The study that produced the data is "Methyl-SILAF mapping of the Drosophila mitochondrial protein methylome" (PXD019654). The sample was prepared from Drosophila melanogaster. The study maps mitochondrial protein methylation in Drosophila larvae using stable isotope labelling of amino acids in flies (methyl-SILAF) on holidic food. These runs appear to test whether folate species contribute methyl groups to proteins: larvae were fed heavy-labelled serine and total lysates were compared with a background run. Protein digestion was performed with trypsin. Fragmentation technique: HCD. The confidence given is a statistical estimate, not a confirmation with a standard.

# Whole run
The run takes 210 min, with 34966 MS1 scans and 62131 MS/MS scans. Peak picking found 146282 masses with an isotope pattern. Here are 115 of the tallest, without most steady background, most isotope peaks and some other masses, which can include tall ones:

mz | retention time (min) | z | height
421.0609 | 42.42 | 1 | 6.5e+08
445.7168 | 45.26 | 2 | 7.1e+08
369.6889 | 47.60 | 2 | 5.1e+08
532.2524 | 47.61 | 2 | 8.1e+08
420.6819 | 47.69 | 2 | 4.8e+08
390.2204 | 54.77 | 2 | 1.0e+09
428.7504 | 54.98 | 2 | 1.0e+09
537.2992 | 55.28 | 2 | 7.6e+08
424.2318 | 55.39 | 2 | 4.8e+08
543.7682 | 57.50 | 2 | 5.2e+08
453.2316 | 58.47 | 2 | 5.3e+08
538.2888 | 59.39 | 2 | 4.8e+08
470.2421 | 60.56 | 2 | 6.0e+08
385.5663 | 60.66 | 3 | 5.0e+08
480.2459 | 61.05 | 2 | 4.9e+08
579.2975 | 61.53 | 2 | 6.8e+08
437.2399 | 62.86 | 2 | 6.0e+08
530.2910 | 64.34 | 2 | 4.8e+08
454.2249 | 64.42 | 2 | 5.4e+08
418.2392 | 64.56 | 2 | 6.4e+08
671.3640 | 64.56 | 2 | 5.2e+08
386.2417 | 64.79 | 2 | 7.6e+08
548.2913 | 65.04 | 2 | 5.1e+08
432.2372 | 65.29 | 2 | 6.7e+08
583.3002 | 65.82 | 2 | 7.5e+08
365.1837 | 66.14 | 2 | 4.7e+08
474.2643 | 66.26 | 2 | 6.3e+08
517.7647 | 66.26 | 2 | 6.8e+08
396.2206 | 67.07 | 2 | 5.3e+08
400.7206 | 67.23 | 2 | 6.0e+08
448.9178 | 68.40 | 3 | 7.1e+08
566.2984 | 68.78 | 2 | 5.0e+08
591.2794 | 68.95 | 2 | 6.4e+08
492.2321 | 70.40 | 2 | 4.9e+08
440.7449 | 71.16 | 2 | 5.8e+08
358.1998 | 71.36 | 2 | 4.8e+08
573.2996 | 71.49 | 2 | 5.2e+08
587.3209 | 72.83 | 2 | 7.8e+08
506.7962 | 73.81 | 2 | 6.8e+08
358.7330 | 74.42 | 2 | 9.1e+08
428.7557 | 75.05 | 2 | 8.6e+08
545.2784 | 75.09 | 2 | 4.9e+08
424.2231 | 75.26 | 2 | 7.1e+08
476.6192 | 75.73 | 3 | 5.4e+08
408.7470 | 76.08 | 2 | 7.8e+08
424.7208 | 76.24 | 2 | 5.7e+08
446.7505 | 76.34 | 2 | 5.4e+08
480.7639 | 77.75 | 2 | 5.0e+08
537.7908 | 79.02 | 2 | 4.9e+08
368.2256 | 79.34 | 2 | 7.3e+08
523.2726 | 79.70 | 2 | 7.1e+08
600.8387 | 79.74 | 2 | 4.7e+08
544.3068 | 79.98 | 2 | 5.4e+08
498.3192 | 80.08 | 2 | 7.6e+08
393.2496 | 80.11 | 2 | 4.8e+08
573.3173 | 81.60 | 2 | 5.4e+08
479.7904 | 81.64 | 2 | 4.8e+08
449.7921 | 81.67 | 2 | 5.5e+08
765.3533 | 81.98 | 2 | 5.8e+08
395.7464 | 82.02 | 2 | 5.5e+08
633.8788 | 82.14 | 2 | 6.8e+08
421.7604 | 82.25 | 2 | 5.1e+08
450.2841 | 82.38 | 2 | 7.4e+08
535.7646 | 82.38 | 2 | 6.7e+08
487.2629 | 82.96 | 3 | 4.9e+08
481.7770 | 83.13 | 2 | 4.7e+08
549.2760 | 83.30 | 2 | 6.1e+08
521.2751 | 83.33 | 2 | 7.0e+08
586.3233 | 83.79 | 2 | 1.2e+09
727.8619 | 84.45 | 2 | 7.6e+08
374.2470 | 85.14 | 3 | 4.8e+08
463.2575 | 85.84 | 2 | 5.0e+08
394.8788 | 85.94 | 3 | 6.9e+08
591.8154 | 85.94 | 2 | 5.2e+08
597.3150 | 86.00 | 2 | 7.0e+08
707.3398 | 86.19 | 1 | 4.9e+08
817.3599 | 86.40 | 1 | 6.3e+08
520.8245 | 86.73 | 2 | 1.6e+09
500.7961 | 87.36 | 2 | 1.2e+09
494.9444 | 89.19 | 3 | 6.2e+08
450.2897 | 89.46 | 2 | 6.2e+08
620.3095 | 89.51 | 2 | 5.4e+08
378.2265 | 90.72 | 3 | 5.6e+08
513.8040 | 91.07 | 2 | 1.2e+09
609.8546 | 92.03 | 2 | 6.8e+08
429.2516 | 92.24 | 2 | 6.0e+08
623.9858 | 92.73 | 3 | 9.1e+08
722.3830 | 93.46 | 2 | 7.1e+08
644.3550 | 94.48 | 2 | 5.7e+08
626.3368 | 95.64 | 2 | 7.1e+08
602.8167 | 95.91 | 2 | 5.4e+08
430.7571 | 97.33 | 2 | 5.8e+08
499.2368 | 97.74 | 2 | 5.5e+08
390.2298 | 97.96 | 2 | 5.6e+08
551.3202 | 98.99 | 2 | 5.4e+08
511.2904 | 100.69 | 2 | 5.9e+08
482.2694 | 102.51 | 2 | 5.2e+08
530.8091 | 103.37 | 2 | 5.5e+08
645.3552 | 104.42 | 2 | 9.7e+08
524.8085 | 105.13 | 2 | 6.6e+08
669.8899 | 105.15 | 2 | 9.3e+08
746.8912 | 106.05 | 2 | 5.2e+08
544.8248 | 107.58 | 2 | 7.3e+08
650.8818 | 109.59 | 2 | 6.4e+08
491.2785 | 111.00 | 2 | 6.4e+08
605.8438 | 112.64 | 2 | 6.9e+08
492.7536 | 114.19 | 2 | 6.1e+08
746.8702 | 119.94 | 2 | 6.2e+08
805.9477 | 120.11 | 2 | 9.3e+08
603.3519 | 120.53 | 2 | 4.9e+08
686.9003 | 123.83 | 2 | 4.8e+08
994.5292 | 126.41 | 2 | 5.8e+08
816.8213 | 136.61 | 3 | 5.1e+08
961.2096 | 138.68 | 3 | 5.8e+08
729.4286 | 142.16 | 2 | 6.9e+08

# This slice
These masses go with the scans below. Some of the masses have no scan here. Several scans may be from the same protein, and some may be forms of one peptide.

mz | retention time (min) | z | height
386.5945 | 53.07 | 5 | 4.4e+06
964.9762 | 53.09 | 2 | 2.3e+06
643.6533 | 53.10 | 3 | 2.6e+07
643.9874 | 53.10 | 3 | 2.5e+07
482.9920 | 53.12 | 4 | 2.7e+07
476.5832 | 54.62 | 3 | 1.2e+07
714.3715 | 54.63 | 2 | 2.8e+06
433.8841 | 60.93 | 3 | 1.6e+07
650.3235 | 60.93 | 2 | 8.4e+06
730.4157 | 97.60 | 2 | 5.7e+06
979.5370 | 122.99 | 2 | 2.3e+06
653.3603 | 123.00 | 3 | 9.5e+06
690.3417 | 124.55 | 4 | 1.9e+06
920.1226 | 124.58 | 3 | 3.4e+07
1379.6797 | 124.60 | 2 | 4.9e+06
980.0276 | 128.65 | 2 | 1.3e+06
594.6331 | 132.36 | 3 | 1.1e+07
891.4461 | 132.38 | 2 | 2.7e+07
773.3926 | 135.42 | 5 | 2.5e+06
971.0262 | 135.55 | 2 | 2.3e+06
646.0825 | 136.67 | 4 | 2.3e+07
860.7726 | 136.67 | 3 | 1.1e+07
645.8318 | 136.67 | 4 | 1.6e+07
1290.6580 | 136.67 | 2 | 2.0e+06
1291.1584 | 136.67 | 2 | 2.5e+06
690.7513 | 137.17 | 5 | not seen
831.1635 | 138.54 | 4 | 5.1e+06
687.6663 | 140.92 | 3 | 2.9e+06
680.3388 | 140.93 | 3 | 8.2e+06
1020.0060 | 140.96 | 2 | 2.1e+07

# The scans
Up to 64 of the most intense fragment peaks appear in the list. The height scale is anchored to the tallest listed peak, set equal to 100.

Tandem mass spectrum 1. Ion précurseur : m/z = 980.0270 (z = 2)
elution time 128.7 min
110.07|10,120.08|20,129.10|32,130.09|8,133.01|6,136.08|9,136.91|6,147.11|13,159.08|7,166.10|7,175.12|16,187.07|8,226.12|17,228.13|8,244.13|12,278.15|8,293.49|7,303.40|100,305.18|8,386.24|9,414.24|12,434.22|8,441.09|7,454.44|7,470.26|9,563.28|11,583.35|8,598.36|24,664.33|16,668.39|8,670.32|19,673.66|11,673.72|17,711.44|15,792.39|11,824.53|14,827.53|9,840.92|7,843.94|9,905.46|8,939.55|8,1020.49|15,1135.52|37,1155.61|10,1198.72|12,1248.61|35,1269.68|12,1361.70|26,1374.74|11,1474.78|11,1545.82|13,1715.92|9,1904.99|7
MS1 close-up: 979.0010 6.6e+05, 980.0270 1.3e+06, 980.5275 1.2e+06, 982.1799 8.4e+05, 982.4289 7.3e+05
Interpretation: KN[Deamidated]GIALLIDEVQTGGGSTGK [very strong]
From: (S)-3-amino-2-methylpropionate transaminase (Gabat, Q8MYV0)
Marked peaks:
ion	m/z
y1-H2O	129.10
y1-NH3	130.09
y1	147.11
internal TG	159.08
b2-H2O	226.12
internal VQ	228.13
b2	244.13
y3	305.18
a4	386.24
b4	414.24
y7	563.28
b6	598.36
y8	664.33
b7	711.44
y9	792.39
b8	824.53
b9	939.55
y11	1020.49
y12	1135.52
y13	1248.61
y14	1361.70
y15	1474.78
y16	1545.82
y18	1715.92

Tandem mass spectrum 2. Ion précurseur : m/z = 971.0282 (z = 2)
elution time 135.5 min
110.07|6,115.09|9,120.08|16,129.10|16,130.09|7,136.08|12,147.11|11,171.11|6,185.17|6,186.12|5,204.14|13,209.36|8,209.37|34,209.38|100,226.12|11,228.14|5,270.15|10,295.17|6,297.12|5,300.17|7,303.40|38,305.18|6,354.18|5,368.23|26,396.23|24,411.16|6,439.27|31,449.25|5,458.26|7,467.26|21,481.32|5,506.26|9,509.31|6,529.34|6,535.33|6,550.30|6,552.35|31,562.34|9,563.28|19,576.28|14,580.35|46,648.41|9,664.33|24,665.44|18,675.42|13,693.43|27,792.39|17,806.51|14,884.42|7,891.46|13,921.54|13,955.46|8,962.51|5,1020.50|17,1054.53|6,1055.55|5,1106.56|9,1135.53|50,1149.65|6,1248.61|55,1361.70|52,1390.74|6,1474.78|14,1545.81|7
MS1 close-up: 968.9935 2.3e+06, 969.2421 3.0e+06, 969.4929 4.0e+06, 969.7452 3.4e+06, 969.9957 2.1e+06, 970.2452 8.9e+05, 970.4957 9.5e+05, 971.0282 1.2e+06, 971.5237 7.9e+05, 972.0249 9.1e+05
Against scan 1, this peptide measures about 18.00 Da lighter. The peaks in common include scan 1's y8, y9, y11, y12, y13, y14, y15 and y16. Moved by the same mass: that scan's b6 to 580.35, b7 to 693.43, b8 to 806.51, b9 to 921.54.
Interpretation: KN[Ammonia-loss]GIALLIDEVQTGGGSTGK [weak]
From: (S)-3-amino-2-methylpropionate transaminase (Gabat, Q8MYV0), if the peptide is right
Marked peaks:
ion	m/z
y1-H2O	129.10
y1-NH3	130.09
y1	147.11
internal GI	171.11
y2-H2O	186.12
y2	204.14
b2	226.12
internal VQ	228.14
y3	305.18
a4	368.23
b4	396.23
a5	439.27
b5-H2O	449.25
b5	467.26
y6	506.26
a6	552.35
b6-H2O	562.34
y7	563.28
b6	580.35
y8	664.33
a7	665.44
b7-H2O	675.42
b7	693.43
y9	792.39
b8	806.51
y10	891.46
b9	921.54
precursor-NH3++	962.51
y11	1020.50
y12	1135.53
b11	1149.65
y13	1248.61
y14	1361.70
y15	1474.78
y16	1545.81

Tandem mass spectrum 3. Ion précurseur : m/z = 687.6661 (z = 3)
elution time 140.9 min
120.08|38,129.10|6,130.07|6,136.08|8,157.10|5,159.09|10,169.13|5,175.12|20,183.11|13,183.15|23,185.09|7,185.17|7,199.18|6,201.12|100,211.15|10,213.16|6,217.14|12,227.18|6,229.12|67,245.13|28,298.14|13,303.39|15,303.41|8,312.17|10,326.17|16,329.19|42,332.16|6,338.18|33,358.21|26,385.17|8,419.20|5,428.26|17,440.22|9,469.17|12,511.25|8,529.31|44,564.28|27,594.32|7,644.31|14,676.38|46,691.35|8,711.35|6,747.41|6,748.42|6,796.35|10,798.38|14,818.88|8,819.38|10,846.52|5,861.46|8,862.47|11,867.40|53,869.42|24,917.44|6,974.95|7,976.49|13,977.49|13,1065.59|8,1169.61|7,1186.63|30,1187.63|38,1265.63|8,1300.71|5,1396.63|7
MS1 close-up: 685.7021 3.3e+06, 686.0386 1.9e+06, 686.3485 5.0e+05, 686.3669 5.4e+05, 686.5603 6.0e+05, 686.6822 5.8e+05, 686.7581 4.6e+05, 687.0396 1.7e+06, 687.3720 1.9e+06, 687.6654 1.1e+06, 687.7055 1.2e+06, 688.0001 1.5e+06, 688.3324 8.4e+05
Interpretation: LDVPSFDWPIASFPEYR + a sodium ion in place of a proton (+21.982 Da) (site open) [strong]
From: (S)-3-amino-2-methylpropionate transaminase (Gabat, Q8MYV0)
Marked peaks:
ion	m/z
immonium F	120.08
immonium Y	136.08
internal PS-CO	157.10
immonium W	159.09
y1	175.12
internal PI-CO	183.15
internal PS	185.09
a2	201.12
internal PI	211.15
internal FP-CO	217.14
b2	229.12
internal FP	245.13
internal PSF	332.16
y2	338.18
internal PSFD[Cation:Na]	469.17
y4	564.28
y5	711.35
b7	796.35
y6	798.38
y13++	818.88
y13++ iso1	819.38
y14++	867.40
y7	869.42
y10	1265.63

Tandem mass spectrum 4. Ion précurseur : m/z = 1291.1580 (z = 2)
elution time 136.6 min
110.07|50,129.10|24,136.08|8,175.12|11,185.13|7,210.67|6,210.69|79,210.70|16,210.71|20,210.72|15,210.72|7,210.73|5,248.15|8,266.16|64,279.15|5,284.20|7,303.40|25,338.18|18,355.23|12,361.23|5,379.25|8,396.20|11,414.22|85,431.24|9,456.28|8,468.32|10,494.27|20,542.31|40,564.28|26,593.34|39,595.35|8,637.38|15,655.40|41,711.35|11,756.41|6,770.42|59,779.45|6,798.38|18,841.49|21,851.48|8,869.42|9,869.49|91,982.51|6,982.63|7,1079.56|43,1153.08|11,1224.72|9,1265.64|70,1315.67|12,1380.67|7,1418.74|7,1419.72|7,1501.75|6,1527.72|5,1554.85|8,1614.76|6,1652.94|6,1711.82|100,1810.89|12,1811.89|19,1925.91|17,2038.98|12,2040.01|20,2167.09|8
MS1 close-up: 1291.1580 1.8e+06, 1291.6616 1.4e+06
Interpretation: YIHKLDVPSFDWPIASFPEYR selected as M+1 [very strong]
From: (S)-3-amino-2-methylpropionate transaminase (Gabat, Q8MYV0)
Marked peaks:
ion	m/z
immonium H	110.07
immonium Y	136.08
y1	175.12
internal IA	185.13
internal HK	266.16
y2	338.18
internal IHK	379.25
b3-H2O	396.20
b3	414.22
internal KLDV	456.28
internal HKLD	494.27
b4	542.31
y4	564.28
b5-H2O	637.38
b5	655.40
y5	711.35
b6	770.42
y6	798.38
a7	841.49
b7-H2O	851.48
y7	869.42
b7	869.49
y8	982.51
y9	1079.56
y10	1265.64
b11	1315.67
y11	1380.67
b12	1501.75
y12	1527.72
y13	1614.76
y14	1711.82
y15	1810.89
y15 iso1	1811.89
y16	1925.91
y18	2167.09

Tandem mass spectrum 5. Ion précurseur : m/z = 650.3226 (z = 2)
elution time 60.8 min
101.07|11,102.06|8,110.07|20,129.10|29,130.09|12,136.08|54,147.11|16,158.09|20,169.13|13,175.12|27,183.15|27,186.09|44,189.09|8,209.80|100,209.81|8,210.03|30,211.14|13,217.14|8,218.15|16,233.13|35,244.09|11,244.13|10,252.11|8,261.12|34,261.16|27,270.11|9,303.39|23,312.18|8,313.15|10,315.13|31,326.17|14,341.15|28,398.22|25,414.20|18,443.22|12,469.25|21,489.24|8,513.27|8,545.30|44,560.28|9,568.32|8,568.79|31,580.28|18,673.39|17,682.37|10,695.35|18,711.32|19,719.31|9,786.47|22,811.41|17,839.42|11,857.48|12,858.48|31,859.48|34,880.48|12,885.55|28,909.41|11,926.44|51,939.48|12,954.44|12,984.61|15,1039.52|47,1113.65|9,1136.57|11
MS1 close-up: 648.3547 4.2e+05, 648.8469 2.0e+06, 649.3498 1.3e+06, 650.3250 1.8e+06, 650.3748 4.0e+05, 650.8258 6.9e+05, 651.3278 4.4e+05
Interpretation: YPLDENVAHNK [very strong]
From: (S)-3-amino-2-methylpropionate transaminase (Gabat, Q8MYV0)
Marked peaks:
ion	m/z
immonium E	102.06
immonium H	110.07
y1-H2O	129.10
y1-NH3	130.09
immonium Y	136.08
y1	147.11
a2	233.13
y2-NH3	244.13
b2	261.12
y2	261.16
internal PLD	326.17
y3	398.22
internal ENVA	414.20
y4	469.25
b4	489.24
y10-NH3++	560.28
y5	568.32
y10++	568.79
y6	682.37
y7	811.41
y8-NH3	909.41
y8	926.44
y9	1039.52
y10	1136.57

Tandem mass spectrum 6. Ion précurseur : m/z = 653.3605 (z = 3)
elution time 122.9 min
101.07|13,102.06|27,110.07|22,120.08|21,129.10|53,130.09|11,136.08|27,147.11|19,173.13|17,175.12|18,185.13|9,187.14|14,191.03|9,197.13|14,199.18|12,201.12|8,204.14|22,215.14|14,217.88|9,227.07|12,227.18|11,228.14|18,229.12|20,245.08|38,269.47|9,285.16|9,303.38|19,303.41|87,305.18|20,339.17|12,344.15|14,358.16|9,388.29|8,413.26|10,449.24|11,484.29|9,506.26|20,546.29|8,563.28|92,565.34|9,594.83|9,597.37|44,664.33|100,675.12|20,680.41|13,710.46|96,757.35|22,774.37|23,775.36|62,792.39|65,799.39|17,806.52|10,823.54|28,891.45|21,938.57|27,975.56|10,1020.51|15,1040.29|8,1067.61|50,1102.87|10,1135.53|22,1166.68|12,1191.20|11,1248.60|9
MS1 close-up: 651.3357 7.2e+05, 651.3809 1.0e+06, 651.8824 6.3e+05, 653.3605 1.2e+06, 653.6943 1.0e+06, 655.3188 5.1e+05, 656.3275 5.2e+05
Relative to scan 1, the neutral mass is about 0.98 Da lighter. Recurring here: that scan's y1, y3, y7, y8, y9, y11, y12 and y13. Shifted by that mass: that scan's b4 to 413.26, b6 to 597.37, b7 to 710.46, b8 to 823.54, b9 to 938.57.
Interpretation: KNGIALLIDEVQTGGGSTGK [very strong]
From: (S)-3-amino-2-methylpropionate transaminase (Gabat, Q8MYV0)
Marked peaks:
ion	m/z
immonium Q	101.07
immonium E	102.06
y1-H2O	129.10
y1-NH3	130.09
y1	147.11
internal IA	185.13
internal LL-CO	199.18
internal ID-CO	201.12
y2	204.14
internal DE-H2O	227.07
internal LL	227.18
internal VQ	228.14
internal ID	229.12
internal DE	245.08
internal NGI	285.16
y3	305.18
internal DEV	344.15
internal IDE	358.16
b4	413.26
y5	449.24
b5	484.29
y6	506.26
y7	563.28
b6	597.37
y8	664.33
b7	710.46
y9-H2O	774.37
y9-NH3	775.36
y9	792.39
b8-NH3	806.52
b8	823.54
y10	891.45
b9	938.57
y11	1020.51
b10	1067.61
y12	1135.53
b11	1166.68
y13	1248.60

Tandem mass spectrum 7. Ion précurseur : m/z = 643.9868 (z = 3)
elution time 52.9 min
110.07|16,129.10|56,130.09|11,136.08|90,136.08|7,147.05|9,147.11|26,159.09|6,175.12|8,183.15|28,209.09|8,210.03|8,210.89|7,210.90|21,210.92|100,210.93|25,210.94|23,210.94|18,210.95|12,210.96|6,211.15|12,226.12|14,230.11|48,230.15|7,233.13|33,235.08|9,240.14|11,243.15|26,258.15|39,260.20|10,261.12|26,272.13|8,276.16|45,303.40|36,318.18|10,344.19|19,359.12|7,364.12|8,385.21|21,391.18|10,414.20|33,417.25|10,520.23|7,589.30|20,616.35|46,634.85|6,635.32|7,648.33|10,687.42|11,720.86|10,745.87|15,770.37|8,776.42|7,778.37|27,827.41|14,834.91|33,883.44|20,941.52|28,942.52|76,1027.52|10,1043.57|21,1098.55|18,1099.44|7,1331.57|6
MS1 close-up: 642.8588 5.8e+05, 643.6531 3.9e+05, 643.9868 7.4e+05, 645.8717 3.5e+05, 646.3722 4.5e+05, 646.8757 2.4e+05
Interpretation: YPLDENVAHNKKEDEK selected as M+1 [very strong]
From: (S)-3-amino-2-methylpropionate transaminase (Gabat, Q8MYV0)
Marked peaks:
ion	m/z
immonium H	110.07
y1-H2O	129.10
y1-NH3	130.09
immonium Y	136.08
y1	147.11
a2	233.13
y2-H2O	258.15
b2	261.12
y2	276.16
internal DEN	359.12
y3	391.18
internal ENVA	414.20
y4	520.23
y15+++	589.30
y5	648.33
y12++	720.86
y6	776.42
y13++	778.37
b14++	827.41
y14++	834.91
y15++	883.44
y8	1027.52
y9	1098.55

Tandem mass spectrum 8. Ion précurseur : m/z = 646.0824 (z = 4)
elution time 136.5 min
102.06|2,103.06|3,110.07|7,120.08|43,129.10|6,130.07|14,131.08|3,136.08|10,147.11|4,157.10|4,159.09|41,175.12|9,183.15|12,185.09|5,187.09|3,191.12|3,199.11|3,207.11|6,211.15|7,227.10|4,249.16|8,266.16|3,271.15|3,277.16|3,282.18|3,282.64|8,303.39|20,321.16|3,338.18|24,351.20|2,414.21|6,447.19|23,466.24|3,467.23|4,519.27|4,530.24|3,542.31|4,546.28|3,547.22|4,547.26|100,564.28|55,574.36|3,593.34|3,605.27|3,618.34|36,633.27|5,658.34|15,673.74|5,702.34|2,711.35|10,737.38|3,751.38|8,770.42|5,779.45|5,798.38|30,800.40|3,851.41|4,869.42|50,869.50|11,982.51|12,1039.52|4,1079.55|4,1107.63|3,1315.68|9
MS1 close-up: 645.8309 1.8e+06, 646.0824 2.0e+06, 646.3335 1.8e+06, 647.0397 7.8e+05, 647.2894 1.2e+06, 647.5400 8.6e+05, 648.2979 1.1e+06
Interpretation: YIHKLDVPSFDWPIASFPEYR selected as M+1 [very strong]
From: (S)-3-amino-2-methylpropionate transaminase (Gabat, Q8MYV0)
Marked peaks:
ion	m/z
immonium E	102.06
immonium H	110.07
immonium F	120.08
immonium Y	136.08
internal PS-CO	157.10
immonium W	159.09
y1	175.12
internal PI-CO	183.15
internal PS	185.09
internal PE-CO	199.11
internal PI	211.15
internal PE	227.10
a2	249.16
internal HK	266.16
b2	277.16
internal PIA	282.18
y4++	282.64
y2-NH3	321.16
y2	338.18
b3	414.21
internal PSFD	447.19
y3	467.23
b4	542.31
y4	564.28
internal PSFDW	633.27
b11++	658.34
y5	711.35
b12++	751.38
b6	770.42
y6	798.38
y7-H2O	851.41
y7	869.42
b7	869.50
y8	982.51
y9	1079.55
b11	1315.68

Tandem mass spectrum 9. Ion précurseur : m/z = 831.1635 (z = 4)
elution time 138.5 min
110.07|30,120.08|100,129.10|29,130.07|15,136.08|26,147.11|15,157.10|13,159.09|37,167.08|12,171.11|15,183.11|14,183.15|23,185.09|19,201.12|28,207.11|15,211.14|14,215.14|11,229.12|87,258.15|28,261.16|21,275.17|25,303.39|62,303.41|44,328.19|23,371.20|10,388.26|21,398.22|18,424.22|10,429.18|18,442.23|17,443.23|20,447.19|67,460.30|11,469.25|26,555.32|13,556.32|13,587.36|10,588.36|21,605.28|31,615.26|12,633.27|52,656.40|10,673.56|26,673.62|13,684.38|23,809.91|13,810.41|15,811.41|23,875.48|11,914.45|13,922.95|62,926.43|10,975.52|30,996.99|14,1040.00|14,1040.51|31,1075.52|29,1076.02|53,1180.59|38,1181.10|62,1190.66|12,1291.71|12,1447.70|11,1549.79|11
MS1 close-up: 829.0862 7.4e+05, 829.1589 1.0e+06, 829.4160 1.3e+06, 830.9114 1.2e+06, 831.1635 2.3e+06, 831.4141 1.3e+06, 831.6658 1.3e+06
Interpretation: LDVPSFDWPIASFPEYRYPLDENVAHNK selected as M+2 [strong]
From: (S)-3-amino-2-methylpropionate transaminase (Gabat, Q8MYV0)
Marked peaks:
ion	m/z
immonium H	110.07
immonium F	120.08
y1-H2O	129.10
immonium Y	136.08
y1	147.11
immonium W	159.09
a2	201.12
b2	229.12
y2	261.16
b3	328.19
y3	398.22
internal PSFD	447.19
y4	469.25
internal PSFDW	633.27
y13++	809.91
y13++ iso1	810.41
y7	811.41
y15-NH3++	914.45
y15++	922.95
y8	926.43
y17++	1040.00
y17++ iso1	1040.51
y18++	1075.52
y18++ iso1	1076.02
y20++	1180.59
y20++ iso1	1181.10

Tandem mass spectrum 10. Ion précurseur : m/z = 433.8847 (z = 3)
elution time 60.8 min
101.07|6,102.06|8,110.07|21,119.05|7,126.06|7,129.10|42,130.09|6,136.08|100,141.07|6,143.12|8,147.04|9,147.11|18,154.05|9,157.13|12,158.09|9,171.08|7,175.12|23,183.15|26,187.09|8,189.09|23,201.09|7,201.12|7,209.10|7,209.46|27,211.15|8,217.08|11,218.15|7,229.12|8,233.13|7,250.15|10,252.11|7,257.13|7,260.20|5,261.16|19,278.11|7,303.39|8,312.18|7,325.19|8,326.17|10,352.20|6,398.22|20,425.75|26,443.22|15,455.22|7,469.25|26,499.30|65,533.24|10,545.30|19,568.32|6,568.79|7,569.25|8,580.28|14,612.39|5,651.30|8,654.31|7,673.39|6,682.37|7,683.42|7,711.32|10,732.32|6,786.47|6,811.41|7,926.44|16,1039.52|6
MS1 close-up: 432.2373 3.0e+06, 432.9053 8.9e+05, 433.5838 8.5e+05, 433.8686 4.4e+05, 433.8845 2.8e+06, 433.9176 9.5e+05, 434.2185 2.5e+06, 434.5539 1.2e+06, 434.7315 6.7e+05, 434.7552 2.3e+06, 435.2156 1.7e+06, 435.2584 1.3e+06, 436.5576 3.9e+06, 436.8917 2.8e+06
The same neutral mass as scan 5, at another charge and at about the same time. The peaks in common include scan 5's y3, y4, y5, y6, y7, y8, y9 and y10++.
Interpretation: YPLDENVAHNK [very strong]
From: (S)-3-amino-2-methylpropionate transaminase (Gabat, Q8MYV0)
Marked peaks:
ion	m/z
immonium E	102.06
immonium H	110.07
y1-H2O	129.10
y1-NH3	130.09
immonium Y	136.08
y1	147.11
a2	233.13
y2	261.16
internal PLD	326.17
y3	398.22
internal PLDE	455.22
y4	469.25
y5	568.32
y10++	568.79
y6	682.37
b6	732.32
y7	811.41
y8	926.44
y9	1039.52

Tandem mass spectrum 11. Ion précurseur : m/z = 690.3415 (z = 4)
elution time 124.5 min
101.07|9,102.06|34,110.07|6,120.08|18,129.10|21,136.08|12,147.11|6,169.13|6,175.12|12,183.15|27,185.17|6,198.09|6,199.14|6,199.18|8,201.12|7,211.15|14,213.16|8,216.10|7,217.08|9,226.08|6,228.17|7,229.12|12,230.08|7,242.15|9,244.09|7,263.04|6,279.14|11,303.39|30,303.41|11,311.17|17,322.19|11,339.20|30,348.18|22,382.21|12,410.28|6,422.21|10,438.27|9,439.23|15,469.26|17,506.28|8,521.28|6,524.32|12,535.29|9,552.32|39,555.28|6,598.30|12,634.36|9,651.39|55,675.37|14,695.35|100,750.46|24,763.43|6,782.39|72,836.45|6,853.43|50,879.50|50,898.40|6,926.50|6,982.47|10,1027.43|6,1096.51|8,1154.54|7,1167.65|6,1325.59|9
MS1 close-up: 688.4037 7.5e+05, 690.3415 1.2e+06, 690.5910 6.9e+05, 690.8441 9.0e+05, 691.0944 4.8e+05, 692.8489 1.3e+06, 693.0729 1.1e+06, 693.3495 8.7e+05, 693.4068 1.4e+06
Interpretation: NPVAGIVVEPIQSEGGDNEASPEFFR [very strong]
From: (S)-3-amino-2-methylpropionate transaminase (Gabat, Q8MYV0)
Marked peaks:
ion	m/z
immonium Q	101.07
immonium E	102.06
immonium F	120.08
y1	175.12
internal PI-CO	183.15
internal IV-CO	185.17
internal QS-H2O	198.09
internal VV	199.14
internal VE-CO	201.12
internal PI	211.15
internal IV	213.16
internal QS	216.10
internal SE	217.08
internal NE-H2O	226.08
internal VE	229.12
internal DN	230.08
internal IQ	242.15
internal NE	244.09
b3	311.17
y2	322.19
internal PIQ	339.20
y5++	348.18
b4	382.21
b5-NH3	422.21
internal PVAGI	438.27
b5	439.23
y3	469.26
a6	524.32
b6-NH3	535.29
b6	552.32
internal PIQSE	555.28
y4	598.30
b7-NH3	634.36
b7	651.39
y5	695.35
b8	750.46
y6	782.39
y7	853.43
b9	879.50
y8	982.47
y9	1096.51
y12	1325.59

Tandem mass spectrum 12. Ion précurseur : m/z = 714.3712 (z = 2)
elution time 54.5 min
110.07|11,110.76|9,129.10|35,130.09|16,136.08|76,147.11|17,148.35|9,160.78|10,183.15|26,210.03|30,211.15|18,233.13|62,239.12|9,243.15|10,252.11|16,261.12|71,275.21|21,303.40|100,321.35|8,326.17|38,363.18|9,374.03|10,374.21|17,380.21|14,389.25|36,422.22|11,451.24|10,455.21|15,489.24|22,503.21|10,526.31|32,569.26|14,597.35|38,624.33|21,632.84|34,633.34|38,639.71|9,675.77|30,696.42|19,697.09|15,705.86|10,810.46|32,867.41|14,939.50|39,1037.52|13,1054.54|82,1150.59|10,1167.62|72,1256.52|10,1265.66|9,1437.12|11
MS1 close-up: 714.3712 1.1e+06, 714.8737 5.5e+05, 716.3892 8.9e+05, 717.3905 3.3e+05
Compared with scan 10, the neutral mass is about 128.10 Da heavier. The peaks in common include that scan's y1. Shifted by that mass: scan 10's y2 to 389.25 (y3 here), y3 to 526.31 (y4 here), y4 to 597.35 (y5 here), y5 to 696.42 (y6 here), y6 to 810.46 (y7 here).
Interpretation: YPLDENVAHNKK [very strong]
From: (S)-3-amino-2-methylpropionate transaminase (Gabat, Q8MYV0)
Marked peaks:
ion	m/z
immonium H	110.07
y1-H2O	129.10
y1-NH3	130.09
immonium Y	136.08
y1	147.11
internal PL-CO	183.15
internal PL	211.15
a2	233.13
internal NK	243.15
internal HN	252.11
b2	261.12
y2	275.21
internal PLD	326.17
b3	374.21
internal HNK	380.21
y3	389.25
internal NVAH	422.22
internal AHNK	451.24
internal PLDE	455.21
b4	489.24
y4	526.31
internal PLDEN	569.26
y5	597.35
y11-NH3++	624.33
y11++	632.84
y11++ iso1	633.34
y6	696.42
precursor-NH3++	705.86
y7	810.46
y8	939.50
y9	1054.54
y10-NH3	1150.59
y10	1167.62

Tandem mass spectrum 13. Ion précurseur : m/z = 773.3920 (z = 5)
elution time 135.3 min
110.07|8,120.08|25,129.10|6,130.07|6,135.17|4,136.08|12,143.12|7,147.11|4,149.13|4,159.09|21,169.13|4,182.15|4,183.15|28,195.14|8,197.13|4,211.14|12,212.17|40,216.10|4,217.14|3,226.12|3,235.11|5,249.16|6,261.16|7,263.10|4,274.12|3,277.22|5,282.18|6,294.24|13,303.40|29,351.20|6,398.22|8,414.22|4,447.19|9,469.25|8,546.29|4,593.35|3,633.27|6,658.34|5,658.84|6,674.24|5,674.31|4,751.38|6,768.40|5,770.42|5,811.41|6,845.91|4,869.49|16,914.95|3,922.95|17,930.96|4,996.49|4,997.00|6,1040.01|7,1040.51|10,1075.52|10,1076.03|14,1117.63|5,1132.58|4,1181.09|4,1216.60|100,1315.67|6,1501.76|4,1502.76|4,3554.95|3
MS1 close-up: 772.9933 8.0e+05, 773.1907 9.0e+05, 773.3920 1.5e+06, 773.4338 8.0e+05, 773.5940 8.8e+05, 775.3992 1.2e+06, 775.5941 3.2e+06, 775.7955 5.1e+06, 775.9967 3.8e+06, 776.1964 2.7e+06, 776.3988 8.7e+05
Interpretation: YIHKLDVPSFDWPIASFPEYRYPLDENVAHNK selected as M+2 [strong]
From: (S)-3-amino-2-methylpropionate transaminase (Gabat, Q8MYV0)
Marked peaks:
ion	m/z
immonium H	110.07
immonium F	120.08
y1-H2O	129.10
immonium Y	136.08
y1	147.11
immonium W	159.09
a2	249.16
y2	261.16
internal PIA	282.18
y3	398.22
b3	414.22
internal PSFD	447.19
y4	469.25
internal PSFDW	633.27
b11++	658.34
b11++ iso1	658.84
b12++	751.38
b6	770.42
y7	811.41
b7	869.49
y15++	922.95
y16++	996.49
y16++ iso1	997.00
y17++	1040.01
y17++ iso1	1040.51
y18++	1075.52
y18++ iso1	1076.03
b11	1315.67
b12	1501.76
b12 iso1	1502.76

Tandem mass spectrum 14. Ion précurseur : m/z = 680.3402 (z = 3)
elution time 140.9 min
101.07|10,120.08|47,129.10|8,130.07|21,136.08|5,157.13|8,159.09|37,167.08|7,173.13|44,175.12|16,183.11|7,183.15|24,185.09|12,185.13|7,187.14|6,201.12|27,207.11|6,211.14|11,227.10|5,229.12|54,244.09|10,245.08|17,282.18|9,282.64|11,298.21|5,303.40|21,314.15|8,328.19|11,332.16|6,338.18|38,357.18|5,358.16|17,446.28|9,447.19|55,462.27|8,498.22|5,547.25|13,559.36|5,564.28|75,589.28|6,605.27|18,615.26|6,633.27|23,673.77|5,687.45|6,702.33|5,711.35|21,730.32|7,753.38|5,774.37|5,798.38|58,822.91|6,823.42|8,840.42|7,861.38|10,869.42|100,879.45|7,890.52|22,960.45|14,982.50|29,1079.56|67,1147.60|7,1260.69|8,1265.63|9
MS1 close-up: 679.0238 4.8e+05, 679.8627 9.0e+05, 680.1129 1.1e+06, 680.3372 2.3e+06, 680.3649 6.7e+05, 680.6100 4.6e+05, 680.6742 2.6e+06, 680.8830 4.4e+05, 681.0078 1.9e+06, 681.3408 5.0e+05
Compared with scan 3, the neutral mass is about 21.98 Da lighter. The peaks in common include scan 3's b2, y1, y2, y4, y5, y6, y7 and y10. Shifted by that mass: scan 3's b7 to 774.37.
Interpretation: LDVPSFDWPIASFPEYR [very strong]
From: (S)-3-amino-2-methylpropionate transaminase (Gabat, Q8MYV0)
Marked peaks:
ion	m/z
immonium F	120.08
immonium Y	136.08
internal IA-CO	157.13
immonium W	159.09
internal PS-H2O	167.08
y1	175.12
internal PI-CO	183.15
internal PS	185.09
internal IA	185.13
a2	201.12
internal PI	211.14
internal PE	227.10
b2	229.12
internal PIA	282.18
y4++	282.64
internal PSF-H2O	314.15
b3	328.19
internal PSF	332.16
y2	338.18
internal PSFD	447.19
y4-NH3	547.25
y4	564.28
internal PSFDW	633.27
y5	711.35
internal PSFDWP	730.32
b7	774.37
y6	798.38
y7	869.42
b8	960.45
y8	982.50
y9	1079.56
y10	1265.63

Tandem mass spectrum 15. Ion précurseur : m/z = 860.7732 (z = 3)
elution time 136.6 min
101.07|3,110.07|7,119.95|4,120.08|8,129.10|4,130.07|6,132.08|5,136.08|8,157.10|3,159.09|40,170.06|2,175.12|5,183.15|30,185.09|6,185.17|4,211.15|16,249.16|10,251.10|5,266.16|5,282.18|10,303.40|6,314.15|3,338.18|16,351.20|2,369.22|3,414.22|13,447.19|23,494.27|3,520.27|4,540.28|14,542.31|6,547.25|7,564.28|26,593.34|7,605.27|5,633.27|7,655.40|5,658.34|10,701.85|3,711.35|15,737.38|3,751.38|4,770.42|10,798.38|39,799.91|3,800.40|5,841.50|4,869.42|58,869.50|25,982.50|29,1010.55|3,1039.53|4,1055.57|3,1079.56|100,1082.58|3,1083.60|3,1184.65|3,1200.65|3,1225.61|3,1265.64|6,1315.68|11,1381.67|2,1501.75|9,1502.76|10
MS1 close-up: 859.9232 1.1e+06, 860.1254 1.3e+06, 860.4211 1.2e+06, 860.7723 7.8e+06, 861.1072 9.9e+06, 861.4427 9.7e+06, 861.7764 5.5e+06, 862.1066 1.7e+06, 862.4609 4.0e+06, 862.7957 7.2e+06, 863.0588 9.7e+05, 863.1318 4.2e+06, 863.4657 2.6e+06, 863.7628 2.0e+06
Compared with scan 14, the neutral mass is about 541.30 Da heavier. The peaks in common include scan 14's y2, y4, y5, y6, y7, y8, y9 and y10. Moved by the same mass: scan 14's b2 to 770.42 (b6 here), b3 to 869.50 (b7 here), b7 to 1315.68 (b11 here), b8 to 1501.75 (b12 here).
Interpretation: YIHKLDVPSFDWPIASFPEYR [very strong]
From: (S)-3-amino-2-methylpropionate transaminase (Gabat, Q8MYV0)
Marked peaks:
ion	m/z
immonium H	110.07
immonium F	120.08
immonium Y	136.08
internal PS-CO	157.10
immonium W	159.09
y1	175.12
internal PI-CO	183.15
internal PS	185.09
internal PI	211.15
a2	249.16
internal HK	266.16
internal PIA	282.18
y2	338.18
internal PIAS	369.22
b3	414.22
internal PSFD	447.19
internal HKLD	494.27
y9++	540.28
b4	542.31
y4-NH3	547.25
y4	564.28
internal PSFDW	633.27
b5	655.40
b11++	658.34
y5	711.35
b12++	751.38
b6	770.42
y6	798.38
b13++	799.91
a7	841.50
y7	869.42
b7	869.50
y8	982.50
y9	1079.56
b10	1200.65
y10	1265.64
b11	1315.68
b12	1501.75
b12 iso1	1502.76

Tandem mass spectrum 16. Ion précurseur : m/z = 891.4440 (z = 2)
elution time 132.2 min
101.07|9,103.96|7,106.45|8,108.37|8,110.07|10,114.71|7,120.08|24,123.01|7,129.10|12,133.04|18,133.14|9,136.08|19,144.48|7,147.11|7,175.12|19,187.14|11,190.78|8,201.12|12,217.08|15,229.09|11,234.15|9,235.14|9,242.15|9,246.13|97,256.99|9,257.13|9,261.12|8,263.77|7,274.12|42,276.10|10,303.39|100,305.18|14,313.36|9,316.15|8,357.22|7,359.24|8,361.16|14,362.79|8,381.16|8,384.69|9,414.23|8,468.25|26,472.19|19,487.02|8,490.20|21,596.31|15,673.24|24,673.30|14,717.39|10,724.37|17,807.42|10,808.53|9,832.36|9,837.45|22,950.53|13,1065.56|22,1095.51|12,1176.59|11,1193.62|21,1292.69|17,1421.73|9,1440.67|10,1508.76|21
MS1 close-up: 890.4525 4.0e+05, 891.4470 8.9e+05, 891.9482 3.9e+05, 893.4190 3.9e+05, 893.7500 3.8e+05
Interpretation: C[Carbamidomethyl]LSEVQDLIQQYASK [very strong]
From: (S)-3-amino-2-methylpropionate transaminase (Gabat, Q8MYV0)
Marked peaks:
ion	m/z
immonium Q	101.07
y1-H2O	129.10
a1	133.04
immonium Y	136.08
y1	147.11
internal LS	201.12
internal SE	217.08
y2	234.15
internal IQ	242.15
a2	246.13
internal QQ	257.13
b2	274.12
y3	305.18
internal SEV	316.15
b3	361.16
y4	468.25
b4-H2O	472.19
b4	490.20
y5	596.31
y6	724.37
b7	832.36
y7	837.45
y8	950.53
y9	1065.56
y10-NH3	1176.59
y10	1193.62
y11	1292.69
y12	1421.73
y13	1508.76

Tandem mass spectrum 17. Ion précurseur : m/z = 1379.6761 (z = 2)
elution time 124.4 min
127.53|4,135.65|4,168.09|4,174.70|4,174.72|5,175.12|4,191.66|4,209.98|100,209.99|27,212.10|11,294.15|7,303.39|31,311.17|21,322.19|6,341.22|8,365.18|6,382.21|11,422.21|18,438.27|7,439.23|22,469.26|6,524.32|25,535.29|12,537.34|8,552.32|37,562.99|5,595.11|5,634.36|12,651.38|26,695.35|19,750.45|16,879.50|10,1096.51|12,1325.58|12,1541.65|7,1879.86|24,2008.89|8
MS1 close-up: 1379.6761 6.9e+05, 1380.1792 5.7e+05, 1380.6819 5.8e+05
Same neutral mass as scan 11, at another charge and at about the same time. Recurring here: scan 11's b8, b9, y1, y2, y3, y5, y9 and y12.
Interpretation: NPVAGIVVEPIQSEGGDNEASPEFFR [very strong]
From: (S)-3-amino-2-methylpropionate transaminase (Gabat, Q8MYV0)
Marked peaks:
ion	m/z
y1	175.12
b2	212.10
b3-NH3	294.15
b3	311.17
y2	322.19
internal VAGI	341.22
b4-NH3	365.18
b4	382.21
b5-NH3	422.21
internal PVAGI	438.27
b5	439.23
y3	469.26
a6	524.32
b6-NH3	535.29
internal PVAGIV	537.34
b6	552.32
b7-NH3	634.36
b7	651.38
y5	695.35
b8	750.45
b9	879.50
y9	1096.51
y12	1325.58
y14	1541.65
y17	1879.86
y18	2008.89

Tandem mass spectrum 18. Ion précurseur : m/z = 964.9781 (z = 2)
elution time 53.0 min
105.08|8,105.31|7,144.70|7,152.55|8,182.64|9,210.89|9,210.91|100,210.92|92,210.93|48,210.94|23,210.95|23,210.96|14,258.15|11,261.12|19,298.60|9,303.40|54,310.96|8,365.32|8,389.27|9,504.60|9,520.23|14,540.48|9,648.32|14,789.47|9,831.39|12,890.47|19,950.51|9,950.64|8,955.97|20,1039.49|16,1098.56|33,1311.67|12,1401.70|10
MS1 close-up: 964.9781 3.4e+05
Compared with scan 12, this peptide measures about 501.21 Da heavier. Shared peaks include scan 12's b2. Moved by the same mass: that scan's y1 to 648.32 (y5 here), y3 to 890.47 (y7 here), y5 to 1098.56 (y9 here), y7 to 1311.67 (y11 here).
Interpretation: YPLDENVAHNKKEDEK [strong]
From: (S)-3-amino-2-methylpropionate transaminase (Gabat, Q8MYV0)
Marked peaks:
ion	m/z
y2-H2O	258.15
b2	261.12
y4	520.23
y5	648.32
b7	831.39
y7	890.47
precursor-H2O++	955.97
b9	1039.49
y9	1098.56
y11	1311.67

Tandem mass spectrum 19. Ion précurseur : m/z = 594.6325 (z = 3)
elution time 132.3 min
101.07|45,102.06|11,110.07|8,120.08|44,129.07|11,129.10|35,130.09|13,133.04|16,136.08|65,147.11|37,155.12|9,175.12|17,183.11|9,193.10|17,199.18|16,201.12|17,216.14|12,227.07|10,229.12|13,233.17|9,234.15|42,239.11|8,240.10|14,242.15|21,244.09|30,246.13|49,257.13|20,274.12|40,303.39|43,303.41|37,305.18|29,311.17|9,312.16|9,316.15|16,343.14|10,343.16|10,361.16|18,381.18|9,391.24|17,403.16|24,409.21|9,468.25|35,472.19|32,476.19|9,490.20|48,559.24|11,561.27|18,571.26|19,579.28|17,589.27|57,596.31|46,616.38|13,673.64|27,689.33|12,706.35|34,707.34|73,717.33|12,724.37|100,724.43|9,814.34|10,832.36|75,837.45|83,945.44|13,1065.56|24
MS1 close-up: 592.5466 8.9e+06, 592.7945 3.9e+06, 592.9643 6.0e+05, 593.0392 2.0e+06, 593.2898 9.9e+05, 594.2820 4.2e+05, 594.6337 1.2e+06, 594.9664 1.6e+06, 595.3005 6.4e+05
The same neutral mass as scan 16, in a different charge state and at about the same time. Shared peaks include scan 16's y1, y2, y3, y4, y5, y6, y7 and y9.
Interpretation: C[Carbamidomethyl]LSEVQDLIQQYASK [very strong]
From: (S)-3-amino-2-methylpropionate transaminase (Gabat, Q8MYV0)
Marked peaks:
ion	m/z
immonium Q	101.07
immonium E	102.06
y1-H2O	129.10
y1-NH3	130.09
a1	133.04
immonium Y	136.08
y1	147.11
internal LS-H2O	183.11
internal LS	201.12
y2-H2O	216.14
internal EV	229.12
y2	234.15
internal IQ	242.15
internal QD	244.09
a2	246.13
internal QQ	257.13
b2	274.12
y3	305.18
internal SEV	316.15
b3-H2O	343.14
internal VQD	343.16
b3	361.16
y4	468.25
b4-H2O	472.19
b4	490.20
a5	561.27
b5-H2O	571.26
y5-NH3	579.28
b5	589.27
y5	596.31
a6	689.33
y6-H2O	706.35
y6-NH3	707.34
b6	717.33
y6	724.37
b7-H2O	814.34
b7	832.36
y7	837.45
b8	945.44
y9	1065.56

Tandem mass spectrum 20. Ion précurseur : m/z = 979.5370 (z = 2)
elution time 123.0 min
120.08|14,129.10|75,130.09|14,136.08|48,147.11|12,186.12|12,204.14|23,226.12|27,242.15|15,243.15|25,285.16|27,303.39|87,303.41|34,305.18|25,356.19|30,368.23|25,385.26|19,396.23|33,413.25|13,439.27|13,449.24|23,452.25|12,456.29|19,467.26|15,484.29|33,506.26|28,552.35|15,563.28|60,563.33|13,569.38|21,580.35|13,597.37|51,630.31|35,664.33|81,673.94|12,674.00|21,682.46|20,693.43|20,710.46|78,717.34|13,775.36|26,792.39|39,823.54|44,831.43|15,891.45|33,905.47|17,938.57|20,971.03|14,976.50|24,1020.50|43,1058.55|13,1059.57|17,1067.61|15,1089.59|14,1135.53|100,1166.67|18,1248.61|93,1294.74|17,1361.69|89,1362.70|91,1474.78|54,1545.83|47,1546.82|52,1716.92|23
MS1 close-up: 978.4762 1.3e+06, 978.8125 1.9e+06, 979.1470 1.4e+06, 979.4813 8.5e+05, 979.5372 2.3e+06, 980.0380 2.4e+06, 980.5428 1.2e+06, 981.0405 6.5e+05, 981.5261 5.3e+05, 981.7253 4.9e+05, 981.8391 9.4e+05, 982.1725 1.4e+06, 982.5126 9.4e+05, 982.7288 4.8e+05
The same neutral mass as scan 6, in a different charge state and at about the same time. Recurring here: scan 6's y6, y7, y8, y9, y10, y11, y12 and y13.
Interpretation: KNGIALLIDEVQTGGGSTGK [very strong]
From: (S)-3-amino-2-methylpropionate transaminase (Gabat, Q8MYV0)
Marked peaks:
ion	m/z
y1-H2O	129.10
y1-NH3	130.09
y1	147.11
y2-H2O	186.12
y2	204.14
b2-NH3	226.12
internal GIA	242.15
b2	243.15
internal NGI	285.16
y3	305.18
internal NGIA	356.19
a4	385.26
b4-NH3	396.23
b4	413.25
y5	449.24
a5	456.29
b5-NH3	467.26
b5	484.29
y6	506.26
y7	563.28
a6	569.38
b6-NH3	580.35
b6	597.37
y8	664.33
a7	682.46
b7-NH3	693.43
b7	710.46
y9-NH3	775.36
y9	792.39
b8	823.54
y10	891.45
b9	938.57
precursor-NH3++	971.03
y11	1020.50
b10	1067.61
y12	1135.53
y13	1248.61
b12	1294.74
y14	1361.69
y14 iso1	1362.70
y15	1474.78
y16	1545.83
y16 iso1	1546.82

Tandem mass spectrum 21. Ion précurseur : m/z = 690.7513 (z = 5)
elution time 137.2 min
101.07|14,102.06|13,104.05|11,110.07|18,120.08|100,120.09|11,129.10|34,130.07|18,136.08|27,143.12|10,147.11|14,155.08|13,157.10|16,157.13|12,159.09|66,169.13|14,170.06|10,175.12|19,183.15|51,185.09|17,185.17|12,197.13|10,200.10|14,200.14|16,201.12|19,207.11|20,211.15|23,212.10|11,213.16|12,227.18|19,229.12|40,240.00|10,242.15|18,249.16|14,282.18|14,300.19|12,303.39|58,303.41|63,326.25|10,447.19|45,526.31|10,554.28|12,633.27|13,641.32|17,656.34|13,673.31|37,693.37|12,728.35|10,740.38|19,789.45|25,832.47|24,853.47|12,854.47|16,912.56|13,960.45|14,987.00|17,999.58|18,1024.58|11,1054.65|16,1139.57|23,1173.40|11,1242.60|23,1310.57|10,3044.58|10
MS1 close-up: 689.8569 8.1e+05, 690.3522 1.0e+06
Interpretation: LDVPSFDWPIASFPEYRYPLDENVAHNKK selected as M+2 [weak]
From: (S)-3-amino-2-methylpropionate transaminase (Gabat, Q8MYV0), if the peptide is right
Marked peaks:
ion	m/z
immonium E	102.06
immonium H	110.07
immonium F	120.08
y1-H2O	129.10
immonium Y	136.08
y1	147.11
immonium W	159.09
a2	201.12
b2	229.12
internal PIA	282.18
a3	300.19
internal PSFD	447.19
y4	526.31
internal PSFDW	633.27
b8	960.45
y16++	987.00
y19++	1139.57

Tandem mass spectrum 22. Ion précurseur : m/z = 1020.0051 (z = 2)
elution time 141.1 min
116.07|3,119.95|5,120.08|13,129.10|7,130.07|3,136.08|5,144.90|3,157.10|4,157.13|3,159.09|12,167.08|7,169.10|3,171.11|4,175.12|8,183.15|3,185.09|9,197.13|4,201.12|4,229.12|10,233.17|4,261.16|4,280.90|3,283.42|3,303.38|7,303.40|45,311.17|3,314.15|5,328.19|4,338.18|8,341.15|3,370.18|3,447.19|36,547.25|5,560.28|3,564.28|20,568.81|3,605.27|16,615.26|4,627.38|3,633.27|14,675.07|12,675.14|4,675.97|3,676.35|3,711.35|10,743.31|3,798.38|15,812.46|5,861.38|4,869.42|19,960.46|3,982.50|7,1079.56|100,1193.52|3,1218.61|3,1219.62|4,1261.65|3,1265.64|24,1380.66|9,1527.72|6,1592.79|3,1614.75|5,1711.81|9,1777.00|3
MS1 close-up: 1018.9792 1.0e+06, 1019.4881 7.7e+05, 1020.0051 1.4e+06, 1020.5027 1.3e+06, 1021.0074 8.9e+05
The same neutral mass as scan 14, at another charge and at about the same time. Shared peaks include that scan's y2, y4, y5, y6, y7, y8, y9 and y10.
Interpretation: LDVPSFDWPIASFPEYR [very strong]
From: (S)-3-amino-2-methylpropionate transaminase (Gabat, Q8MYV0)
Marked peaks:
ion	m/z
immonium F	120.08
immonium Y	136.08
internal PS-CO	157.10
immonium W	159.09
internal PS-H2O	167.08
y1	175.12
internal PS	185.09
internal VP	197.13
a2	201.12
b2	229.12
b3	328.19
y2	338.18
internal PSFD	447.19
y4-NH3	547.25
y4	564.28
internal PSFDW	633.27
y5	711.35
y6	798.38
y7	869.42
b8	960.46
y8	982.50
y9	1079.56
y10	1265.64
y11	1380.66
y12	1527.72
y13	1614.75
y14	1711.81

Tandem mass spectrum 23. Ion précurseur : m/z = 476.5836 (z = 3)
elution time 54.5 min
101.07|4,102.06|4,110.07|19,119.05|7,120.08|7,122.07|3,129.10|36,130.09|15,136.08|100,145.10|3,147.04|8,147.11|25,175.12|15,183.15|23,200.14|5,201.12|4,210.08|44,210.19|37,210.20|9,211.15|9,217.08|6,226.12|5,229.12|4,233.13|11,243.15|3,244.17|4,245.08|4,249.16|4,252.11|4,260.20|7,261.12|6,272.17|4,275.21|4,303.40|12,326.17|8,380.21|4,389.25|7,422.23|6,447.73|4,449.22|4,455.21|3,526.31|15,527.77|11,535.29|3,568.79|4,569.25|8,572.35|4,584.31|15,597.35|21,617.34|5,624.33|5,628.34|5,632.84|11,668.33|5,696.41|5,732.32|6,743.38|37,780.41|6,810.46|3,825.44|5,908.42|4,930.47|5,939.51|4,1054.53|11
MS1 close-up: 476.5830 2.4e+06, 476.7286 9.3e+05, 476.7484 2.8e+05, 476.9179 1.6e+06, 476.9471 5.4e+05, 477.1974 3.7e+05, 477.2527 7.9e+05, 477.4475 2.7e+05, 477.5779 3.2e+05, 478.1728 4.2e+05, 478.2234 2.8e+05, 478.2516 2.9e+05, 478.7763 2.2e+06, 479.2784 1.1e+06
The same neutral mass as scan 12, at another charge and at about the same time. Recurring here: scan 12's y3, y4, y5, y6, y7, y8, y9 and y11++.
Interpretation: YPLDENVAHNKK [very strong]
From: (S)-3-amino-2-methylpropionate transaminase (Gabat, Q8MYV0)
Marked peaks:
ion	m/z
immonium E	102.06
immonium H	110.07
y1-H2O	129.10
y1-NH3	130.09
immonium Y	136.08
y1	147.11
internal PL-CO	183.15
internal LD-CO	201.12
internal PL	211.15
internal DE-CO	217.08
internal LD	229.12
a2	233.13
internal NK	243.15
internal DE	245.08
internal HN	252.11
b2	261.12
y2	275.21
internal PLD	326.17
internal HNK	380.21
y3	389.25
y11+++	422.23
internal PLDE	455.21
y4	526.31
y9++	527.77
y10++	584.31
y5	597.35
y11-NH3++	624.33
y11++	632.84
internal PLDENV	668.33
y6	696.41
b6	732.32
y7	810.46
y8	939.51
y9	1054.53

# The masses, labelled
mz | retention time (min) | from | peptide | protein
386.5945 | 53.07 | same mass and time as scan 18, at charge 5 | YPLDENVAHNKKEDEK | Gabat
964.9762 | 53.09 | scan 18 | YPLDENVAHNKKEDEK | Gabat
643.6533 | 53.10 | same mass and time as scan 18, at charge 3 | YPLDENVAHNKKEDEK | Gabat
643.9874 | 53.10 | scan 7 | YPLDENVAHNKKEDEK selected as M+1 | Gabat
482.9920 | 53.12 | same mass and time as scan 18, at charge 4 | YPLDENVAHNKKEDEK | Gabat
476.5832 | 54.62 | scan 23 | YPLDENVAHNKK | Gabat
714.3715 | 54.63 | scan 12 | YPLDENVAHNKK | Gabat
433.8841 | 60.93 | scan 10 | YPLDENVAHNK | Gabat
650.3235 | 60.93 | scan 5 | YPLDENVAHNK | Gabat
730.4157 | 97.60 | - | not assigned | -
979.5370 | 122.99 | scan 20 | KNGIALLIDEVQTGGGSTGK | Gabat
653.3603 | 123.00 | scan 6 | KNGIALLIDEVQTGGGSTGK | Gabat
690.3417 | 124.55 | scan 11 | NPVAGIVVEPIQSEGGDNEASPEFFR | Gabat
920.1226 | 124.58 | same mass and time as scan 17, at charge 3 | NPVAGIVVEPIQSEGGDNEASPEFFR | Gabat
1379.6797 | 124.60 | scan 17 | NPVAGIVVEPIQSEGGDNEASPEFFR | Gabat
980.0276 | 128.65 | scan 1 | KN[Deamidated]GIALLIDEVQTGGGSTGK | Gabat
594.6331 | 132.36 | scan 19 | C[Carbamidomethyl]LSEVQDLIQQYASK | Gabat
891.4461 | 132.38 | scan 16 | C[Carbamidomethyl]LSEVQDLIQQYASK | Gabat
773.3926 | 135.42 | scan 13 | YIHKLDVPSFDWPIASFPEYRYPLDENVAHNK selected as M+2 | Gabat
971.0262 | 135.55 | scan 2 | KN[Ammonia-loss]GIALLIDEVQTGGGSTGK (uncertain) | Gabat, if the peptide is right
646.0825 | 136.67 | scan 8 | YIHKLDVPSFDWPIASFPEYR selected as M+1 | Gabat
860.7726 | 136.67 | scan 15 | YIHKLDVPSFDWPIASFPEYR | Gabat
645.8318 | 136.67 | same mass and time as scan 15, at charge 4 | YIHKLDVPSFDWPIASFPEYR | Gabat
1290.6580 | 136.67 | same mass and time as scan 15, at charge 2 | YIHKLDVPSFDWPIASFPEYR | Gabat
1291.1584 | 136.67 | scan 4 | YIHKLDVPSFDWPIASFPEYR selected as M+1 | Gabat
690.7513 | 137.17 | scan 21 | LDVPSFDWPIASFPEYRYPLDENVAHNKK selected as M+2 (uncertain) | Gabat, if the peptide is right
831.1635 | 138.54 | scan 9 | LDVPSFDWPIASFPEYRYPLDENVAHNK selected as M+2 | Gabat
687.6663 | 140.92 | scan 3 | LDVPSFDWPIASFPEYR and a sodium ion in place of a proton (+21.982 Da), position not fixed by the fragments | Gabat
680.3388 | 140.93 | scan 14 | LDVPSFDWPIASFPEYR | Gabat
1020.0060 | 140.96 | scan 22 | LDVPSFDWPIASFPEYR | Gabat

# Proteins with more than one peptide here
- Scans 1, 3, 4, 5, 6, 7, 8, 9, 10, 11, 12, 13, 14, 15, 16, 17, 18, 19, 20, 22 and 23: 10 peptides of (S)-3-amino-2-methylpropionate transaminase (Gabat, Q8MYV0). These scans cover residues 220-297 and 305-324 of its 486 residues. Scans 2 and 21 may belong here too.